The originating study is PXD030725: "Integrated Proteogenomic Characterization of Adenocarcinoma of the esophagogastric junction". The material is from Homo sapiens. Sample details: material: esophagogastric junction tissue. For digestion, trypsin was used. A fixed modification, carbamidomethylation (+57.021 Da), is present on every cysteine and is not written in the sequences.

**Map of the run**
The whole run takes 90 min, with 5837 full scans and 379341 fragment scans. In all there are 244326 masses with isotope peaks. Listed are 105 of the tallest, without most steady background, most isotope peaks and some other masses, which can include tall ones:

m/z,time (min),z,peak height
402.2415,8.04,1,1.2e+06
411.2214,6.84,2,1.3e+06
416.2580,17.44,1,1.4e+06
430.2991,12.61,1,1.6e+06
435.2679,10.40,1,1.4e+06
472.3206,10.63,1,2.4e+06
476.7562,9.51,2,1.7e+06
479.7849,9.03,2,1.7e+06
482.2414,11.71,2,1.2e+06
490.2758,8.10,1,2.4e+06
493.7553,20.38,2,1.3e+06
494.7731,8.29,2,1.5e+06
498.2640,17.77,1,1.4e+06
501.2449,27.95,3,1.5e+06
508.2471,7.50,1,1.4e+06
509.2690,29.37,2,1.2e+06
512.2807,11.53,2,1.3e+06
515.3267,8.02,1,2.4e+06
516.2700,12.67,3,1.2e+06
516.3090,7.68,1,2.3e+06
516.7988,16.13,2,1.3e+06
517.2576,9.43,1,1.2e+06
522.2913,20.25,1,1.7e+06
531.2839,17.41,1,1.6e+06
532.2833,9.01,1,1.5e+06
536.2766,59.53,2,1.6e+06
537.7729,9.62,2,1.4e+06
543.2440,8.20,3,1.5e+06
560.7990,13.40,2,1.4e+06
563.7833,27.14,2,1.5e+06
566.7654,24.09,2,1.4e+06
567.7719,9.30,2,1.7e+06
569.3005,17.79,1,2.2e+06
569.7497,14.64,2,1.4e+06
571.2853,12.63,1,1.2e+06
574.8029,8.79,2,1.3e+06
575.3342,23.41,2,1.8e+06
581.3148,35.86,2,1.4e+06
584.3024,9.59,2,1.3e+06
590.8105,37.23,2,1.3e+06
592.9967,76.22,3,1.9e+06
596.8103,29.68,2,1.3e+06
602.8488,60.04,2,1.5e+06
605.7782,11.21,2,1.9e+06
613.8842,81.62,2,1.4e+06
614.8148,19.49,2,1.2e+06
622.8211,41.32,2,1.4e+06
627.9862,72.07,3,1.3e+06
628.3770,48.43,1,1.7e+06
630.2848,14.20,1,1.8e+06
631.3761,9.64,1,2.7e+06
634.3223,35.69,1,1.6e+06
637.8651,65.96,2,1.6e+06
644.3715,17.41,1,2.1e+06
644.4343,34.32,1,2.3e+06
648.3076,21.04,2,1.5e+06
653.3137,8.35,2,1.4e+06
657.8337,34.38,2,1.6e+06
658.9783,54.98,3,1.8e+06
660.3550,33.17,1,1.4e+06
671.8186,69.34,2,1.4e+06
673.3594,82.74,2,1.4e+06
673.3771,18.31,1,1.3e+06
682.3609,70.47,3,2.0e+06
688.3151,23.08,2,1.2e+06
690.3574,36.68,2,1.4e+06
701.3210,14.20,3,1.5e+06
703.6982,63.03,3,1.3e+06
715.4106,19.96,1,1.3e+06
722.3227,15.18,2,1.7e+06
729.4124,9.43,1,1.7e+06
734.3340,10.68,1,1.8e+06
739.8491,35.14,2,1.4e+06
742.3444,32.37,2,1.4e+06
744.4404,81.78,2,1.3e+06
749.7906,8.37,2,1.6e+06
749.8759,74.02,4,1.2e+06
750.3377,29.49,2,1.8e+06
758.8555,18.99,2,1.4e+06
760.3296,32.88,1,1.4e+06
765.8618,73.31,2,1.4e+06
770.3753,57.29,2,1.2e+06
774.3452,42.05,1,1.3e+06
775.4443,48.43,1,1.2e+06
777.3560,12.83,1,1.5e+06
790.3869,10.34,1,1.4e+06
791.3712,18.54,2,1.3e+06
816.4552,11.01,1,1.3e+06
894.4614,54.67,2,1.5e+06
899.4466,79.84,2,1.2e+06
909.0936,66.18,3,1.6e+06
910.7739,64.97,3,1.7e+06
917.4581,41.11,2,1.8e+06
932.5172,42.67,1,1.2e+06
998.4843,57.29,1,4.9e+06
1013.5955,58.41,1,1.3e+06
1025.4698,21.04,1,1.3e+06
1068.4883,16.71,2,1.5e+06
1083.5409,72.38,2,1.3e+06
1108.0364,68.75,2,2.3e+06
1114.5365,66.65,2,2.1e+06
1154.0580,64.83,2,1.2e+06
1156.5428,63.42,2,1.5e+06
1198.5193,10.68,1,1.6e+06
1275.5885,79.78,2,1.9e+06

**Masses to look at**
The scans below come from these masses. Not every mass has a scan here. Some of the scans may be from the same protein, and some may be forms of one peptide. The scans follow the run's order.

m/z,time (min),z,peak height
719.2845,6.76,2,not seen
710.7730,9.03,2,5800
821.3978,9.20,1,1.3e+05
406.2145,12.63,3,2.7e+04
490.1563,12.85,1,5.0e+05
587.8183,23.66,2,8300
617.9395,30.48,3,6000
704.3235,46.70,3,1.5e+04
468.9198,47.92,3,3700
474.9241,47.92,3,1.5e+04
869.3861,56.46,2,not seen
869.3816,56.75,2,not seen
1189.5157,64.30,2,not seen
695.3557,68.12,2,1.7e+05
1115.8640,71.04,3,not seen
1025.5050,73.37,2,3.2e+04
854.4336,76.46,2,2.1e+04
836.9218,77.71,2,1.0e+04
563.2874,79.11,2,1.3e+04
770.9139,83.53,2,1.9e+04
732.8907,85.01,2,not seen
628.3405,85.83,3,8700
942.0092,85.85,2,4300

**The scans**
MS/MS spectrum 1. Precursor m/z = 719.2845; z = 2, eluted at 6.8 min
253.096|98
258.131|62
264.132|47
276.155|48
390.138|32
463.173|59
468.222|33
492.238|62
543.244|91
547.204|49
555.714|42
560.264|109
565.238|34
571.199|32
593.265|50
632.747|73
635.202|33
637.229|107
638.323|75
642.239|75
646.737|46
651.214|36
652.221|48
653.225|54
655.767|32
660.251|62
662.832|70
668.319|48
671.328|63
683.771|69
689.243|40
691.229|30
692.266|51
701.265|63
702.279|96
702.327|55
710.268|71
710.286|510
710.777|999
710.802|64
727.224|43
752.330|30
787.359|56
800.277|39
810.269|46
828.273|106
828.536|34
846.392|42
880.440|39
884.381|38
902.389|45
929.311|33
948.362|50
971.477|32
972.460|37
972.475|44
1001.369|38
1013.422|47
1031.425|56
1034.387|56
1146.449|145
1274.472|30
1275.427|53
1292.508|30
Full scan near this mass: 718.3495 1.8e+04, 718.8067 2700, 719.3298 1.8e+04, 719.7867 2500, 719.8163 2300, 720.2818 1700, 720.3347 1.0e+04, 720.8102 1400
Interpreted peaks:
mz,ion
276.155,y2
492.238,y4
787.359,y7
902.389,y8
1031.425,y9
1146.449,y10
651.214,b5
884.381,y8-18
1013.422,y9-18
1292.508,y11-17
646.737,y11-17^2+
691.229,b6-17
828.273,b7-17
929.311,b8-17
637.229,b11-18^2+
264.132,a2
710.286,precursor-18^2+
710.777,precursor-17^2+
Candidates:
1. QYDEDGHTSEEK	very high, 99%

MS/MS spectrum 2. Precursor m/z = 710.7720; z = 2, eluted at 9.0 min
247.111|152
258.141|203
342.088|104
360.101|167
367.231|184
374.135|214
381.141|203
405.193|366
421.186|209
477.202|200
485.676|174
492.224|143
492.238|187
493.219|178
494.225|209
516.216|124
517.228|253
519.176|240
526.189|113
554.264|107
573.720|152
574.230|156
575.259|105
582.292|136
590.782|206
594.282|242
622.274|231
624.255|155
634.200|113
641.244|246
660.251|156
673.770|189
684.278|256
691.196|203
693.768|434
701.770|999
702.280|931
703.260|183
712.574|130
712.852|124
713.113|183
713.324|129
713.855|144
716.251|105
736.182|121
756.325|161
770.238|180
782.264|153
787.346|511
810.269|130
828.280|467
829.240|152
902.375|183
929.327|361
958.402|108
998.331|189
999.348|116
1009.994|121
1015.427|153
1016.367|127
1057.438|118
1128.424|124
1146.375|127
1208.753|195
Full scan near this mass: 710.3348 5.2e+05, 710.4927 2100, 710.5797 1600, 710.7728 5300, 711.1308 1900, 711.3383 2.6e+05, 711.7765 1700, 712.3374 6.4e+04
Against scan 1, this peptide measures about 17.02 Da lighter. Shared peaks include that scan's y7 and y8. Moved by the same mass: scan 1's b5 to 634.200.
Interpreted peaks:
mz,ion
405.193,y3
492.224,y4
787.346,y7
902.375,y8
516.216,y9^2+
573.720,y10^2+
519.176,b4
634.200,b5
828.280,b7
929.327,b8
1016.367,b9
258.141,y2-18
575.259,y5-18
713.324,y6-17
1128.424,y10-18
810.269,b7-18
998.331,b9-18
999.348,b9-17
247.111,a2
701.770,precursor-18^2+
360.101,internal DED
Candidates:
1. (-17.03)-QYDEDGHTSEEK	very high, 99%

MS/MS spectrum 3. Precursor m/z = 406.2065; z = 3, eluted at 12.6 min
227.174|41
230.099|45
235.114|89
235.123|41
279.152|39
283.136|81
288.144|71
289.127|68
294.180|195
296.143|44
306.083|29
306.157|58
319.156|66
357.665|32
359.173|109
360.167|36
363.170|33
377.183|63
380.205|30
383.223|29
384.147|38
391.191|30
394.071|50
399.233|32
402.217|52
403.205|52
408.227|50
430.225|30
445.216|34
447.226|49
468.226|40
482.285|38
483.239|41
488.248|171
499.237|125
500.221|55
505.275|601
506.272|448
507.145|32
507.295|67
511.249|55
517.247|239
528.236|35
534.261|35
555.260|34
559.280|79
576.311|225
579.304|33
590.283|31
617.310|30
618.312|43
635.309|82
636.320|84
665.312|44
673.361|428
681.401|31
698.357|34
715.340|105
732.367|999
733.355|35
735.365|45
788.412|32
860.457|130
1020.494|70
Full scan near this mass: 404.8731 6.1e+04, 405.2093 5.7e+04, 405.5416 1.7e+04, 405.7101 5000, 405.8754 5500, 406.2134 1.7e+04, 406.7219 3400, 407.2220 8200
Interpreted peaks:
mz,ion
306.157,y2
506.272,y4
635.309,y5
732.367,y6
860.457,y7
1020.494,y8
559.280,y9^2+
288.144,y2-18
289.127,y2-17
617.310,y5-18
715.340,y6-17
468.226,b4-17
447.226,b8-18^2+
483.239,internal PCKP
Candidates:
1. VPCKPETVMR	very high, 99%

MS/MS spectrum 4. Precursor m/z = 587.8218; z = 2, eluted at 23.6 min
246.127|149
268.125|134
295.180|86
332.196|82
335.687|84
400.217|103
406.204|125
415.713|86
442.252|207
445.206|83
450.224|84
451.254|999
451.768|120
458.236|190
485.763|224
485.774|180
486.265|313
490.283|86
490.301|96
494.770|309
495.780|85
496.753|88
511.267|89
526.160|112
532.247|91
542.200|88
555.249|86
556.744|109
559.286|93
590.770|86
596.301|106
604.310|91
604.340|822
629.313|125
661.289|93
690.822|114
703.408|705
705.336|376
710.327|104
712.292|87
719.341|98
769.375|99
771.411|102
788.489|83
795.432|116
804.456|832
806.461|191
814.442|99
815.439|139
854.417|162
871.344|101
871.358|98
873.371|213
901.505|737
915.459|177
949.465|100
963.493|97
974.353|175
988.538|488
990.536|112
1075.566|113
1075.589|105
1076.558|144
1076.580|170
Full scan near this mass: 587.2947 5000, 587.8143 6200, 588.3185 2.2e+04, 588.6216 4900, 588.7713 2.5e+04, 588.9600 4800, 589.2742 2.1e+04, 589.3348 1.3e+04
Interpreted peaks:
mz,ion
490.301,y4
604.340,y5
703.408,y6
804.456,y7
901.505,y8
451.254,y8^2+
988.538,y9
494.770,y9^2+
1075.566,y10
442.252,y8-18^2+
485.774,y9-18^2+
486.265,y9-17^2+
769.375,b8-17
Candidates:
1. VSSPTVNTTLR	very high, 99%

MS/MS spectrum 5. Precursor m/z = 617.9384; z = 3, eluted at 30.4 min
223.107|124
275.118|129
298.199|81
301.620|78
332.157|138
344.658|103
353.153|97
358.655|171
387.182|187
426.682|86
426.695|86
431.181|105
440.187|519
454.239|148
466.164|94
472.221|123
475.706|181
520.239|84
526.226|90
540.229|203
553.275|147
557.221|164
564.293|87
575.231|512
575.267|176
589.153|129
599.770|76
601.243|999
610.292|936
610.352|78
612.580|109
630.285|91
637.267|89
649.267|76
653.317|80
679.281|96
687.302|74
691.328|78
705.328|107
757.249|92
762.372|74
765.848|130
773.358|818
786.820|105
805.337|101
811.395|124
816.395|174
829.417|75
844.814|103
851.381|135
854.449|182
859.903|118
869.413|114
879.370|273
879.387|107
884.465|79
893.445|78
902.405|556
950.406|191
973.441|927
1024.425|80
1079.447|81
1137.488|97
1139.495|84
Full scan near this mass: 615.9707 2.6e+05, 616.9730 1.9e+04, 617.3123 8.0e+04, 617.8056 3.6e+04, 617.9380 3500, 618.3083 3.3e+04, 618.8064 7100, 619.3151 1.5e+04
Interpreted peaks:
mz,ion
553.275,y4
610.292,y5
773.358,y6
387.182,y6^2+
902.405,y7
973.441,y8
358.655,b7^2+
879.370,b8
440.187,b8^2+
950.406,b9
475.706,b9^2+
1079.447,b10
540.229,b10^2+
687.302,y12-18^2+
601.243,b6-18
431.181,b8-18^2+
851.381,a8
332.157,internal PYA
Candidates:
1. HHEGGTPYAEYGGWYK	high, 90%

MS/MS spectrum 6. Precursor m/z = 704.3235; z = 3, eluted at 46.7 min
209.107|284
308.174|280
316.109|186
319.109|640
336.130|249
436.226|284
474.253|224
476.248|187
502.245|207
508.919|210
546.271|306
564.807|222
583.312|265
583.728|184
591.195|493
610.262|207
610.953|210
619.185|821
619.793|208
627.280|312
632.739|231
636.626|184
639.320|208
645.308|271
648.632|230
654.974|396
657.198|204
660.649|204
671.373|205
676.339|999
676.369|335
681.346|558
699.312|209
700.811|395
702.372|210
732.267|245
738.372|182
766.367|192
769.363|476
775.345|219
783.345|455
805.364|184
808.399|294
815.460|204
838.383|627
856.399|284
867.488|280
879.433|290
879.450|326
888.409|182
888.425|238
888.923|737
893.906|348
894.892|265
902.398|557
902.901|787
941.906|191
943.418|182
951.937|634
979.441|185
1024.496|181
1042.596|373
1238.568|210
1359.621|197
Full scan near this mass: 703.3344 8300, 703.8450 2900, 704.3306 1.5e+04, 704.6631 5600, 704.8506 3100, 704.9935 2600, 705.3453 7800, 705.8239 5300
Interpreted peaks:
mz,ion
546.271,y4
838.383,y14^2+
902.398,y15^2+
951.937,y16^2+
209.107,b2
308.174,b3
436.226,b4
769.363,b7
856.399,b8
783.345,b14^2+
888.425,b16^2+
1238.568,y10-17
893.906,y15-17^2+
943.418,y16-17^2+
902.901,y15^2+ isotope
Candidates:
1. AHVQEFGSVDDDHKPIWM	moderate, 80%

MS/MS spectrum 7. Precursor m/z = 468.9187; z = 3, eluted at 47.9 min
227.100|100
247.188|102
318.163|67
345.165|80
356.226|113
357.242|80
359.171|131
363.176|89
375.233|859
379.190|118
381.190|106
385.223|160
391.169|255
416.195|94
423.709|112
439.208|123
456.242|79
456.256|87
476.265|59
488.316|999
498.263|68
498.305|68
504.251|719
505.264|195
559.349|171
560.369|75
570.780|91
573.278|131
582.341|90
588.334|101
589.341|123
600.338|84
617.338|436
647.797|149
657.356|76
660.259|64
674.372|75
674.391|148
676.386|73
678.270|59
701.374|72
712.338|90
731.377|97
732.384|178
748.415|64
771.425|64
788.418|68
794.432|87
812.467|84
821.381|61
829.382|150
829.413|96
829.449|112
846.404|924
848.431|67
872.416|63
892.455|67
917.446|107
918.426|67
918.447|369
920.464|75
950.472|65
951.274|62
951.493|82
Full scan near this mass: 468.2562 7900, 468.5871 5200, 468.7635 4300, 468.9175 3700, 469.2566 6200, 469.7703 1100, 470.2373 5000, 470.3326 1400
Interpreted peaks:
mz,ion
375.233,y3
488.316,y4
559.349,y5
674.391,y6
788.418,y7
391.169,b4
504.251,b5
617.338,b6
731.377,b7
846.404,b8
423.709,b8^2+
917.446,b9
657.356,y6-17
829.382,b8-17
363.176,a4
589.341,a6
456.242,internal LLND
Candidates:
1. (-18.01)-EAAHLLNDALSIR	moderate, 65%

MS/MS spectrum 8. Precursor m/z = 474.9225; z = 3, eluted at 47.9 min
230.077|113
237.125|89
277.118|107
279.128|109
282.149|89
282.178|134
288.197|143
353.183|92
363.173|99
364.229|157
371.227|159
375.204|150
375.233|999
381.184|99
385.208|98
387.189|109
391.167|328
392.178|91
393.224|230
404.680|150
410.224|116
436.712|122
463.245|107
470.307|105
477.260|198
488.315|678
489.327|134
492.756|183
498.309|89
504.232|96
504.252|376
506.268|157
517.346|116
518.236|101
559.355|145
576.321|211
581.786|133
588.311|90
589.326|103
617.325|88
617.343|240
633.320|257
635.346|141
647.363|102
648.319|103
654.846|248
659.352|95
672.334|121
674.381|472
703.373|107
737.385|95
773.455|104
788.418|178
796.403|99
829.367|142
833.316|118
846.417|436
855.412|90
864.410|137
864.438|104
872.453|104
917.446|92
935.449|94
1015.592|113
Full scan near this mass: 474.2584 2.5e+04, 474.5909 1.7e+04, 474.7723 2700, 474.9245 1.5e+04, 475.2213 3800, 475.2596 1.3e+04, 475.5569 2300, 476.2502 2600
Interpreted peaks:
mz,ion
288.197,y2
375.233,y3
488.315,y4
559.355,y5
674.381,y6
788.418,y7
576.321,y10^2+
647.363,y12^2+
635.346,b6
375.204,b7^2+
864.410,b8
935.449,b9
470.307,y4-18
391.167,b4-18
504.252,b5-18
617.343,b6-18
846.417,b8-18
917.446,b9-18
230.077,internal ND
364.229,internal HLL
393.224,internal AAHL
Candidates:
1. EAAHLLNDALSIR	very high, 99%

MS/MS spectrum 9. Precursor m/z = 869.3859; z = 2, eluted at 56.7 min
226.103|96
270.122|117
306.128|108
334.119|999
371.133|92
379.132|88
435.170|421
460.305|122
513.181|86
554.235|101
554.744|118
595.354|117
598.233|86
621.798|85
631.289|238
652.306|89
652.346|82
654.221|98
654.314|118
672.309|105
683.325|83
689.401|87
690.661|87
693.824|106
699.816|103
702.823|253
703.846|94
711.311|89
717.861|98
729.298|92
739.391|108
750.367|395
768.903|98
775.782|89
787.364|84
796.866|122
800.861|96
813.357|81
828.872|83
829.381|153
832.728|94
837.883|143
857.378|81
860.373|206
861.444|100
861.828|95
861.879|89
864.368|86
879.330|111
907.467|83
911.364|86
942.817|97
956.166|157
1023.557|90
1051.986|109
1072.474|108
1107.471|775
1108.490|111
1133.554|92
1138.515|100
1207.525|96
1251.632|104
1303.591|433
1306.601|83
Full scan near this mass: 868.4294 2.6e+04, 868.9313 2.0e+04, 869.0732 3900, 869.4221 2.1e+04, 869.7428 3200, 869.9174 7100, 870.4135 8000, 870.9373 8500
Interpreted peaks: no ion series assigned
Candidates: no reliable match

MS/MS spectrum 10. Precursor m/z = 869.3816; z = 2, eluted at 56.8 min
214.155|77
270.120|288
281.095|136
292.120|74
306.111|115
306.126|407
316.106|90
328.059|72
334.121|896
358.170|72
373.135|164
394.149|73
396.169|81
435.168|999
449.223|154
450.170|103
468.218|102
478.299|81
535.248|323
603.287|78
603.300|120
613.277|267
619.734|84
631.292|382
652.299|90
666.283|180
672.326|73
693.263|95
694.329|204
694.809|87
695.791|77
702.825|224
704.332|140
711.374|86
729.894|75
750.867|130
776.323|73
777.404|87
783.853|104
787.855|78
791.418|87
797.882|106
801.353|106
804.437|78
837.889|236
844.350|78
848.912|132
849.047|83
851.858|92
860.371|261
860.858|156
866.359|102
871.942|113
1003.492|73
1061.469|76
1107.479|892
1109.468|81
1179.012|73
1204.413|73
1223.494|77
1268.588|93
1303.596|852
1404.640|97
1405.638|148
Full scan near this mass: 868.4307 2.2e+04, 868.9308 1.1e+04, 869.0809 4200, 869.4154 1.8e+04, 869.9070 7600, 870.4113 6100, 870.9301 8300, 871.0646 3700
Interpreted peaks:
mz,ion
535.248,y4
666.283,y5
1107.479,y9
1303.596,y11
652.299,y11^2+
1404.640,y12
702.825,y12^2+
334.121,b2
435.168,b3
631.292,b5
316.106,b2-18
613.277,b5-18
306.126,a2
860.371,precursor-18^2+
1405.638,y12 isotope
Candidates:
1. M(+15.99)WTPVPNTEMSWDK	moderate, 65%
2. MW(+15.99)TPVPNTEMSWDK	very low, 5%
Same sequence; the site is what is uncertain.

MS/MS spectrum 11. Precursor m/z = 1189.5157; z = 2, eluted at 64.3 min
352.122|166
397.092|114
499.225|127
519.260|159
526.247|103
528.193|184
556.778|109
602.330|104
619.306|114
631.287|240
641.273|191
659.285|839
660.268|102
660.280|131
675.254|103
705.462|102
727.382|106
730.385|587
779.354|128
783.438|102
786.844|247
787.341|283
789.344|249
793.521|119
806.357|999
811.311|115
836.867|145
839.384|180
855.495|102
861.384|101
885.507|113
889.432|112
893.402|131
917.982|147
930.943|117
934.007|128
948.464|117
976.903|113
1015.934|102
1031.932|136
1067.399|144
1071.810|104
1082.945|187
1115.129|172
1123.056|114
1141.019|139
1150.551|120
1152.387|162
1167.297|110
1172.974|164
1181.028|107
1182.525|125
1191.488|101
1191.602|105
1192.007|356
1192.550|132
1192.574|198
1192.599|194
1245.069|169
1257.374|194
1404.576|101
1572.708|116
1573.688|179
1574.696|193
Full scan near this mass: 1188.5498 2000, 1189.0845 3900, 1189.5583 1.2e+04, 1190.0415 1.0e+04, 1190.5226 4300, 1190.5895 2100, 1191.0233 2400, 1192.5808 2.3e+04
Interpreted peaks:
mz,ion
730.385,y7
1572.708,y14
786.844,y14^2+
1031.932,y18^2+
659.285,b6
806.357,b7
1404.576,b12
528.193,b5-18
641.273,b6-18
787.341,y14^2+ isotope
Candidates:
1. DSLDDLFPNEEEEDPSNGLSR	high, 90%

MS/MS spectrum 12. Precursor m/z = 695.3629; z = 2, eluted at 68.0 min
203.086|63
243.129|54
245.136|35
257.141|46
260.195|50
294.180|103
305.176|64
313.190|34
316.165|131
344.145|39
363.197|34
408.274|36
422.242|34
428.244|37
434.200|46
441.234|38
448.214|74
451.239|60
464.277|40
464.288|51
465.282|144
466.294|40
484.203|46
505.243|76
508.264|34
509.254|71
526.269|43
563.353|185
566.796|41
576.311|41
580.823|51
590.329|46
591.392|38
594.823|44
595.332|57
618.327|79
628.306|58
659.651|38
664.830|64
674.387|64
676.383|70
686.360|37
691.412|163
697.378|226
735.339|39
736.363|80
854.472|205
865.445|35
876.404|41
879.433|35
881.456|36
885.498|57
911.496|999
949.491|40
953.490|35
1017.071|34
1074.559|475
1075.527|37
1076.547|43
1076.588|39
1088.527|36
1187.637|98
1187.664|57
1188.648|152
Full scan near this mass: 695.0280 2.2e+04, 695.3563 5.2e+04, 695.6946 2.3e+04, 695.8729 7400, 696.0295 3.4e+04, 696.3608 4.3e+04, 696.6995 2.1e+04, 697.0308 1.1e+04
Interpreted peaks:
mz,ion
294.180,y2
464.288,y4
563.353,y5
691.412,y6
854.472,y7
911.496,y8
1074.559,y9
1187.637,y10
203.086,b2
316.165,b3
674.387,y6-17
686.360,precursor-18^2+
448.214,internal GYQV
Candidates:
1. AMLYGYQVGLFK	very high, 99%

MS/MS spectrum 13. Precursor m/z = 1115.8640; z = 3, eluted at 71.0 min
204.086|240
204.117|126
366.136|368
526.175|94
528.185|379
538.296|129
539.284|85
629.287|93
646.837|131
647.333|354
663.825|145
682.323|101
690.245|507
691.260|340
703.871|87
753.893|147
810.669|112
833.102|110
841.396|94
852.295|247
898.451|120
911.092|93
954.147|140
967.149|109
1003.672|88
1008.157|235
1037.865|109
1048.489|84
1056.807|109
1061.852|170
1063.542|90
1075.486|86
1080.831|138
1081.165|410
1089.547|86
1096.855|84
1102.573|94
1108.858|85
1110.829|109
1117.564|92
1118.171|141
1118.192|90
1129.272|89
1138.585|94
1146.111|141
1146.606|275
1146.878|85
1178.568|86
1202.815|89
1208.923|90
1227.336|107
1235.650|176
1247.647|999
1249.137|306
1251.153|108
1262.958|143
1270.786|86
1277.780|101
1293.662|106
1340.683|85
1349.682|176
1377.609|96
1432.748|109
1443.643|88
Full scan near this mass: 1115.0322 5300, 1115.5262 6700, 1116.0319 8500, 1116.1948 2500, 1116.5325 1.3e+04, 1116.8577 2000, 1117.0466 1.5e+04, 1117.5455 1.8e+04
Interpreted peaks:
mz,ion
538.296,y4
1138.585,y9
1235.650,y10
646.837,y11^2+
753.893,y13^2+
204.086,HexNAc
366.136,HexHexNAc
528.185,Hex2HexNAc
1061.852,Y5^3+
1146.111,Y0^2+
1247.647,Y1^2+
1146.606,Y0^2+ isotope
Candidates:
1. VSVNTAN(+1054.37)VTLGPQLMEVTVYR	high, 90%

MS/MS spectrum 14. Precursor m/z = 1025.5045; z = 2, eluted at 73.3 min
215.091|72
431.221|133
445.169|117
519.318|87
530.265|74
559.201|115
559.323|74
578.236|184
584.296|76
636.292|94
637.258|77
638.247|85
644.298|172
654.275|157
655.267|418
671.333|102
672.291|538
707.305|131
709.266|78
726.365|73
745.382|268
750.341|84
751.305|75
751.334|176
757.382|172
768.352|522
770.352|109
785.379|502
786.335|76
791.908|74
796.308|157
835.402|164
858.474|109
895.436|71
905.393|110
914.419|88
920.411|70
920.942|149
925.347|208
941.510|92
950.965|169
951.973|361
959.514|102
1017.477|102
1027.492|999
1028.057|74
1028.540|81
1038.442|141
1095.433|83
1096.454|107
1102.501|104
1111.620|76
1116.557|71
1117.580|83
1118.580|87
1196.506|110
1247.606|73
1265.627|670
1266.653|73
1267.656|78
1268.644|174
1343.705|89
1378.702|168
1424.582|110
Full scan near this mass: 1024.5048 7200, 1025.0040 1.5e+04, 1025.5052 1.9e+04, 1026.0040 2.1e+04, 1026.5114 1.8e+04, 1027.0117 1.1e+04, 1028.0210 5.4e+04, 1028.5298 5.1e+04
Interpreted peaks:
mz,ion
707.305,y6
835.402,y7
1265.627,y11
1378.702,y12
445.169,b4
559.201,b5
672.291,b6
785.379,b7
1102.501,b10
1343.705,b12
950.965,b17^2+
1247.606,y11-18
654.275,b6-18
655.267,b6-17
768.352,b7-17
644.298,a6
757.382,a7
559.323,internal PGYLK
Candidates:
1. NSNENLLPGYLKPETMVM	high, 90%

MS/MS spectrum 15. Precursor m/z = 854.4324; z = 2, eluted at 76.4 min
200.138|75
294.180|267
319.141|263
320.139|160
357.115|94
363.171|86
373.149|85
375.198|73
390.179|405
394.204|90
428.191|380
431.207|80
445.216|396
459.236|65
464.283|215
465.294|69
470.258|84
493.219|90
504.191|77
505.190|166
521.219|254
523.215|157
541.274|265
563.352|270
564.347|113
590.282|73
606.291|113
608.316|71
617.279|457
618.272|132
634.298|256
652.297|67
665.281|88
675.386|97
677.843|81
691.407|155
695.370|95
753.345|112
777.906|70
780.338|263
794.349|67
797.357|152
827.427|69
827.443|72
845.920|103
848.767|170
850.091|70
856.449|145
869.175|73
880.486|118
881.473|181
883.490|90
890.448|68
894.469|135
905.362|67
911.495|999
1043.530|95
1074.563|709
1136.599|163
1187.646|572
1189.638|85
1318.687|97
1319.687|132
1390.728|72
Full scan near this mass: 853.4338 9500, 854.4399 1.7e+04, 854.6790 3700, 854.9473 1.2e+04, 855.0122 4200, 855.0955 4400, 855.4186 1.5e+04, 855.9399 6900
Relative to scan 12, this peptide measures about 318.14 Da heavier. The peaks in common include that scan's y2, y4, y5, y6, y8, y9 and y10. Moved by the same mass: that scan's b2 to 521.219 (b5 here), b3 to 634.298 (b6 here).
Interpreted peaks:
mz,ion
294.180,y2
464.283,y4
563.352,y5
691.407,y6
911.495,y8
1074.563,y9
1187.646,y10
1318.687,y11
695.370,y12^2+
319.141,b3
390.179,b4
521.219,b5
634.298,b6
797.357,b7
894.469,y8-17
373.149,b4-17
504.191,b5-17
617.279,b6-17
780.338,b7-17
493.219,a5
845.920,precursor-17^2+
1319.687,y11 isotope
Candidates:
1. FGNAMLYGYQVGLFK	very high, 99%

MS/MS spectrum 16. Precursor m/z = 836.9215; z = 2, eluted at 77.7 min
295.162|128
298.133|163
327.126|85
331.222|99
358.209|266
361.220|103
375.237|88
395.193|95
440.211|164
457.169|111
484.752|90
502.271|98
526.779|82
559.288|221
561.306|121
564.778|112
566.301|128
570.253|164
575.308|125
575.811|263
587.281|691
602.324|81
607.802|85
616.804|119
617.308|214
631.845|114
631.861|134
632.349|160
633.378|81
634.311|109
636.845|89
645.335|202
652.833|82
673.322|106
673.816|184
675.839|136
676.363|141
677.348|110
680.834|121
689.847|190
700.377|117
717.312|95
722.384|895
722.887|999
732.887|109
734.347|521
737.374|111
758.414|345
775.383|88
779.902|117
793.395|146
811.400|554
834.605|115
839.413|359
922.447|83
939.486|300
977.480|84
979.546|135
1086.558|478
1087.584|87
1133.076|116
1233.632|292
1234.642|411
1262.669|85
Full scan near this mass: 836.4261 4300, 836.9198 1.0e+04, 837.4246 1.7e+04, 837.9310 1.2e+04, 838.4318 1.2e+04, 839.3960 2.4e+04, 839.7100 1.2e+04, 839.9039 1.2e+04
Interpreted peaks:
mz,ion
295.162,y2
811.400,y7
939.486,y8
1086.558,y9
1233.632,y10
617.308,y10^2+
722.384,y12^2+
779.902,y13^2+
327.126,b3
440.211,b4
587.281,b5
734.347,b6
689.847,b12^2+
793.395,y7-18
570.253,b5-17
717.312,b6-17
607.802,b11-17^2+
680.834,b12-18^2+
737.374,b13-18^2+
559.288,a5
358.209,internal PLF
722.887,y12^2+ isotope
1234.642,y10 isotope
Candidates:
1. NDPLFFKPGSQFLY	very high, 99%

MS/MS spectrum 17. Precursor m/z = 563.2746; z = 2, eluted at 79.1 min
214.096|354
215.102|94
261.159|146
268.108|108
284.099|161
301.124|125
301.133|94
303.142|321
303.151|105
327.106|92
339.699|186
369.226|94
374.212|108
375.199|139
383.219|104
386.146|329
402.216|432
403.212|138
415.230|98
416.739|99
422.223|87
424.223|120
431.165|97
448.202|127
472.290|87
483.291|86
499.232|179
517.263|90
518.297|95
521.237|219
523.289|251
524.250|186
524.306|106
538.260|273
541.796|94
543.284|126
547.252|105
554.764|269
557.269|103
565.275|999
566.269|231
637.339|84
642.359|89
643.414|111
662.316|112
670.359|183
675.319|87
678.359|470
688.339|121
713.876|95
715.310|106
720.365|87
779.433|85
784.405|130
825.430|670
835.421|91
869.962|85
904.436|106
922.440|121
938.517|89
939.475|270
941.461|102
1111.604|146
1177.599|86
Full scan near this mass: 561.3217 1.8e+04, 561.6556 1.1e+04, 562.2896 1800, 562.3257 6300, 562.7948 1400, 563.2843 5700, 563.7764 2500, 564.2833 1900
Interpreted peaks:
mz,ion
303.142,y2
402.216,y3
565.275,y4
678.359,y5
825.430,y6
939.475,y7
301.133,b2
448.202,b3
922.440,y7-17
284.099,b2-17
431.165,b3-17
554.764,precursor-17^2+
424.223,internal FIY
523.289,internal FIYV
Candidates:
1. WNFIYVFH	very high, 99%

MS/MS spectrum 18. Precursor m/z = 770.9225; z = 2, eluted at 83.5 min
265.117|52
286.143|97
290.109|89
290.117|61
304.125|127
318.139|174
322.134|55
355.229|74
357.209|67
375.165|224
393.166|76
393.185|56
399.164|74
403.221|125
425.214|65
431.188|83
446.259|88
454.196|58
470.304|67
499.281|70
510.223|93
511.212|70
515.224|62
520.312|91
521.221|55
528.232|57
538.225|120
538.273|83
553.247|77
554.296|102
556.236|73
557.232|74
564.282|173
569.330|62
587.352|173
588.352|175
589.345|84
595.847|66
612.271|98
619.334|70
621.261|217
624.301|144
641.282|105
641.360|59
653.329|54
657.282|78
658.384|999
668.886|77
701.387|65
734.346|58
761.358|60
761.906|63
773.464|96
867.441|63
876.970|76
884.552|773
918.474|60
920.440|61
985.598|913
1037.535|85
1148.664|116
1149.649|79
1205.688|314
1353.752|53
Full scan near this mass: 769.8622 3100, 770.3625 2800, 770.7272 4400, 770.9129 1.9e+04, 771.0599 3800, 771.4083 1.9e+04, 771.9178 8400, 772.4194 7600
Interpreted peaks:
mz,ion
587.352,y5
658.384,y6
884.552,y8
985.598,y9
1148.664,y10
1205.688,y11
556.236,b5
657.282,b6
499.281,y4-17
569.330,y5-18
641.360,y6-17
318.139,b3-18
375.165,b4-18
538.225,b5-18
761.906,precursor-18^2+
265.117,internal YT
Candidates:
1. STFGYTLLAAIVER	high, 90%

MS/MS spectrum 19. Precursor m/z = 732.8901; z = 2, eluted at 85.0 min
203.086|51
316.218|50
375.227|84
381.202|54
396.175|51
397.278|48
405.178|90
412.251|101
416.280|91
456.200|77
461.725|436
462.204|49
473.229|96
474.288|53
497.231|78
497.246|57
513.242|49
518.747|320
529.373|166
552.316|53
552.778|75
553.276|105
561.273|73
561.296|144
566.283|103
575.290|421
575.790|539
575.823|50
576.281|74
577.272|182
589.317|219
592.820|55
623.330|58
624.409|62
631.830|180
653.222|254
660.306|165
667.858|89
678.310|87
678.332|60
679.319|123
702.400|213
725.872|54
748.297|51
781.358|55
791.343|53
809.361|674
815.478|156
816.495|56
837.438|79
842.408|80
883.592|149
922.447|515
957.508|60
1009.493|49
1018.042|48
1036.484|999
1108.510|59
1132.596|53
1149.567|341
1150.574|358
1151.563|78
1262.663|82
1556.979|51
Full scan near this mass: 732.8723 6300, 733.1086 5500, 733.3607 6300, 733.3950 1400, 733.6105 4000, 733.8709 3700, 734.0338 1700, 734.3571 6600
Interpreted peaks:
mz,ion
316.218,y3
577.272,b6
678.310,b7
809.361,b8
405.178,b8^2+
922.447,b9
461.725,b9^2+
1036.484,b10
518.747,b10^2+
1149.567,b11
575.290,b11^2+
1262.663,b12
631.830,b12^2+
660.306,b7-18
791.343,b8-18
396.175,b8-18^2+
566.283,b11-18^2+
575.790,b11^2+ isotope
1150.574,b11 isotope
Candidates:
1. GHPDVATMLNILAL	very high, 99%

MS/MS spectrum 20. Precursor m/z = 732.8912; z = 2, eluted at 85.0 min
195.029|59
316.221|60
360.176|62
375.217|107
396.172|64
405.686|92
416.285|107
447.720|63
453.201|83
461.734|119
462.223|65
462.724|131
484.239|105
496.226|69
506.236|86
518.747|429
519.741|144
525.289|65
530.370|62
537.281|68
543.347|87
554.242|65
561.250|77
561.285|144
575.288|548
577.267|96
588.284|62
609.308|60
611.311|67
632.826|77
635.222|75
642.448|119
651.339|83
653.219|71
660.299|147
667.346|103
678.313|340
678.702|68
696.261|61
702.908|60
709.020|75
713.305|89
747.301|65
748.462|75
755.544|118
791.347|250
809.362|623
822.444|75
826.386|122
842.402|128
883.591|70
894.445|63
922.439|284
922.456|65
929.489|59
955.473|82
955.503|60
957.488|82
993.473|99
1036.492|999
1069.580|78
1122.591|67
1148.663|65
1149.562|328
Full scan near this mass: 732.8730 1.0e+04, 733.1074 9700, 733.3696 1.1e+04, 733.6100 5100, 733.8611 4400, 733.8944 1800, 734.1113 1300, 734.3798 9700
The same precursor as scan 19 and at about the same time. Recurring here: that scan's b8, b9, b9^2+, b10, b10^2+, b11, b11^2+ and y3.
Interpreted peaks:
mz,ion
316.221,y3
543.347,y5
506.236,b5
577.267,b6
678.313,b7
809.362,b8
922.439,b9
461.734,b9^2+
1036.492,b10
518.747,b10^2+
1149.562,b11
575.288,b11^2+
667.346,b13^2+
660.299,b7-18
791.347,b8-18
396.172,b8-18^2+
894.445,a9
484.239,internal PDVAT
Candidates:
1. GHPDVATMLNILAL	very high, 99%

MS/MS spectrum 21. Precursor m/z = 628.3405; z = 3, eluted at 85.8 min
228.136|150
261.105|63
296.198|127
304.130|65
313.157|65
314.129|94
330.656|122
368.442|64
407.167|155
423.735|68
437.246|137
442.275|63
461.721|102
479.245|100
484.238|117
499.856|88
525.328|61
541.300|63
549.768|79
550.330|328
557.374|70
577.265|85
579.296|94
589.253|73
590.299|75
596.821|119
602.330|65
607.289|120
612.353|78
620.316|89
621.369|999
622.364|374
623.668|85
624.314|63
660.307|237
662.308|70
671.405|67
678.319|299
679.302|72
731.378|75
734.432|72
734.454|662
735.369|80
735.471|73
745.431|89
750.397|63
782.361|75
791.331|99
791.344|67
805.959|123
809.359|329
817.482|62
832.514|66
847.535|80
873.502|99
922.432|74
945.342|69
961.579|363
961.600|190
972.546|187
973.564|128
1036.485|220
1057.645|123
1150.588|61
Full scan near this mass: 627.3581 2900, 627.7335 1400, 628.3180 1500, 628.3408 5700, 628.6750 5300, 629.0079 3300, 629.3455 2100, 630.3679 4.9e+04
Relative to scan 20, the neutral mass is about 418.23 Da heavier. The peaks in common include that scan's b6, b7, b8, b9 and b10. Moved by the same mass: scan 20's y3 to 734.454 (y6 here), y5 to 961.579 (y8 here).
Interpreted peaks:
mz,ion
437.246,y3
550.330,y4
621.369,y5
734.454,y6
847.535,y7
961.579,y8
407.167,b4
577.265,b6
678.319,b7
809.359,b8
922.432,b9
461.721,b9^2+
1036.485,b10
1057.645,y9-17
660.307,b7-18
330.656,b7-18^2+
791.344,b8-18
304.130,internal ATM
484.238,internal PDVAT
Candidates:
1. GHPDVATMLNILALVYR	very high, 99%

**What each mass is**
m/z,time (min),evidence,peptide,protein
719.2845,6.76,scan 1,QYDEDGHTSEEK,KLC4
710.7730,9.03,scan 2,(-17.03)-QYDEDGHTSEEK,KLC4
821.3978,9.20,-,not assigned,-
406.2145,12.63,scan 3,VPCKPETVMR,LACTB
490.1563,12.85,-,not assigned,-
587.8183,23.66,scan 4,VSSPTVNTTLR,KLC4
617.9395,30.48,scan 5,HHEGGTPYAEYGGWYK,KLC4
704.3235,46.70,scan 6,AHVQEFGSVDDDHKPIWM (uncertain),"KLC4, if the peptide is right"
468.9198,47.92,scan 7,(-18.01)-EAAHLLNDALSIR (uncertain),"KLC4, if the peptide is right"
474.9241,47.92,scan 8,EAAHLLNDALSIR,KLC4
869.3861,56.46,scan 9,not assigned,-
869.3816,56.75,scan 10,M(+15.99)WTPVPNTEMSWDK (uncertain),"LACTB, if the peptide is right"
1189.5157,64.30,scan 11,DSLDDLFPNEEEEDPSNGLSR,KLC4
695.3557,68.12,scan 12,AMLYGYQVGLFK,LACTB
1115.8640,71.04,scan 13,VSVNTAN(+1054.37)VTLGPQLMEVTVYR,GPNMB
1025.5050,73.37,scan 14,NSNENLLPGYLKPETMVM,LACTB
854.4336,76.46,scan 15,FGNAMLYGYQVGLFK,LACTB
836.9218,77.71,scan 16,NDPLFFKPGSQFLY,LACTB
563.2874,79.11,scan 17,WNFIYVFH,GPNMB
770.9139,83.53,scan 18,STFGYTLLAAIVER,LACTB
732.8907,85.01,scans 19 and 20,GHPDVATMLNILAL,KLC4
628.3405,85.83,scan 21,GHPDVATMLNILALVYR,KLC4
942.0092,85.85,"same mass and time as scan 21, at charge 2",GHPDVATMLNILALVYR,KLC4

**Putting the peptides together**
- Scans 1, 2, 4, 5, 8, 11, 19, 20 and 21: 7 peptides of Kinesin light chain 4 (KLC4, Q9NSK0). These scans cover residues 155-166, 173-193, 248-264, 271-283, 439-454 and 458-468 of its 619 residues. Scans 6 and 7 may belong here too.
- Scans 3, 12, 14, 15, 16 and 18: 6 peptides of Serine beta-lactamase-like protein LACTB, mitochondrial (LACTB, P83111). These scans cover residues 152-161, 310-337 and 410-442 of its 547 residues. Scan 10 may belong here too.
- Scans 13 and 17: 2 peptides of Transmembrane glycoprotein NMB (GPNMB, Q14956). These scans cover residues 171-178 and 194-214 of its 572 residues.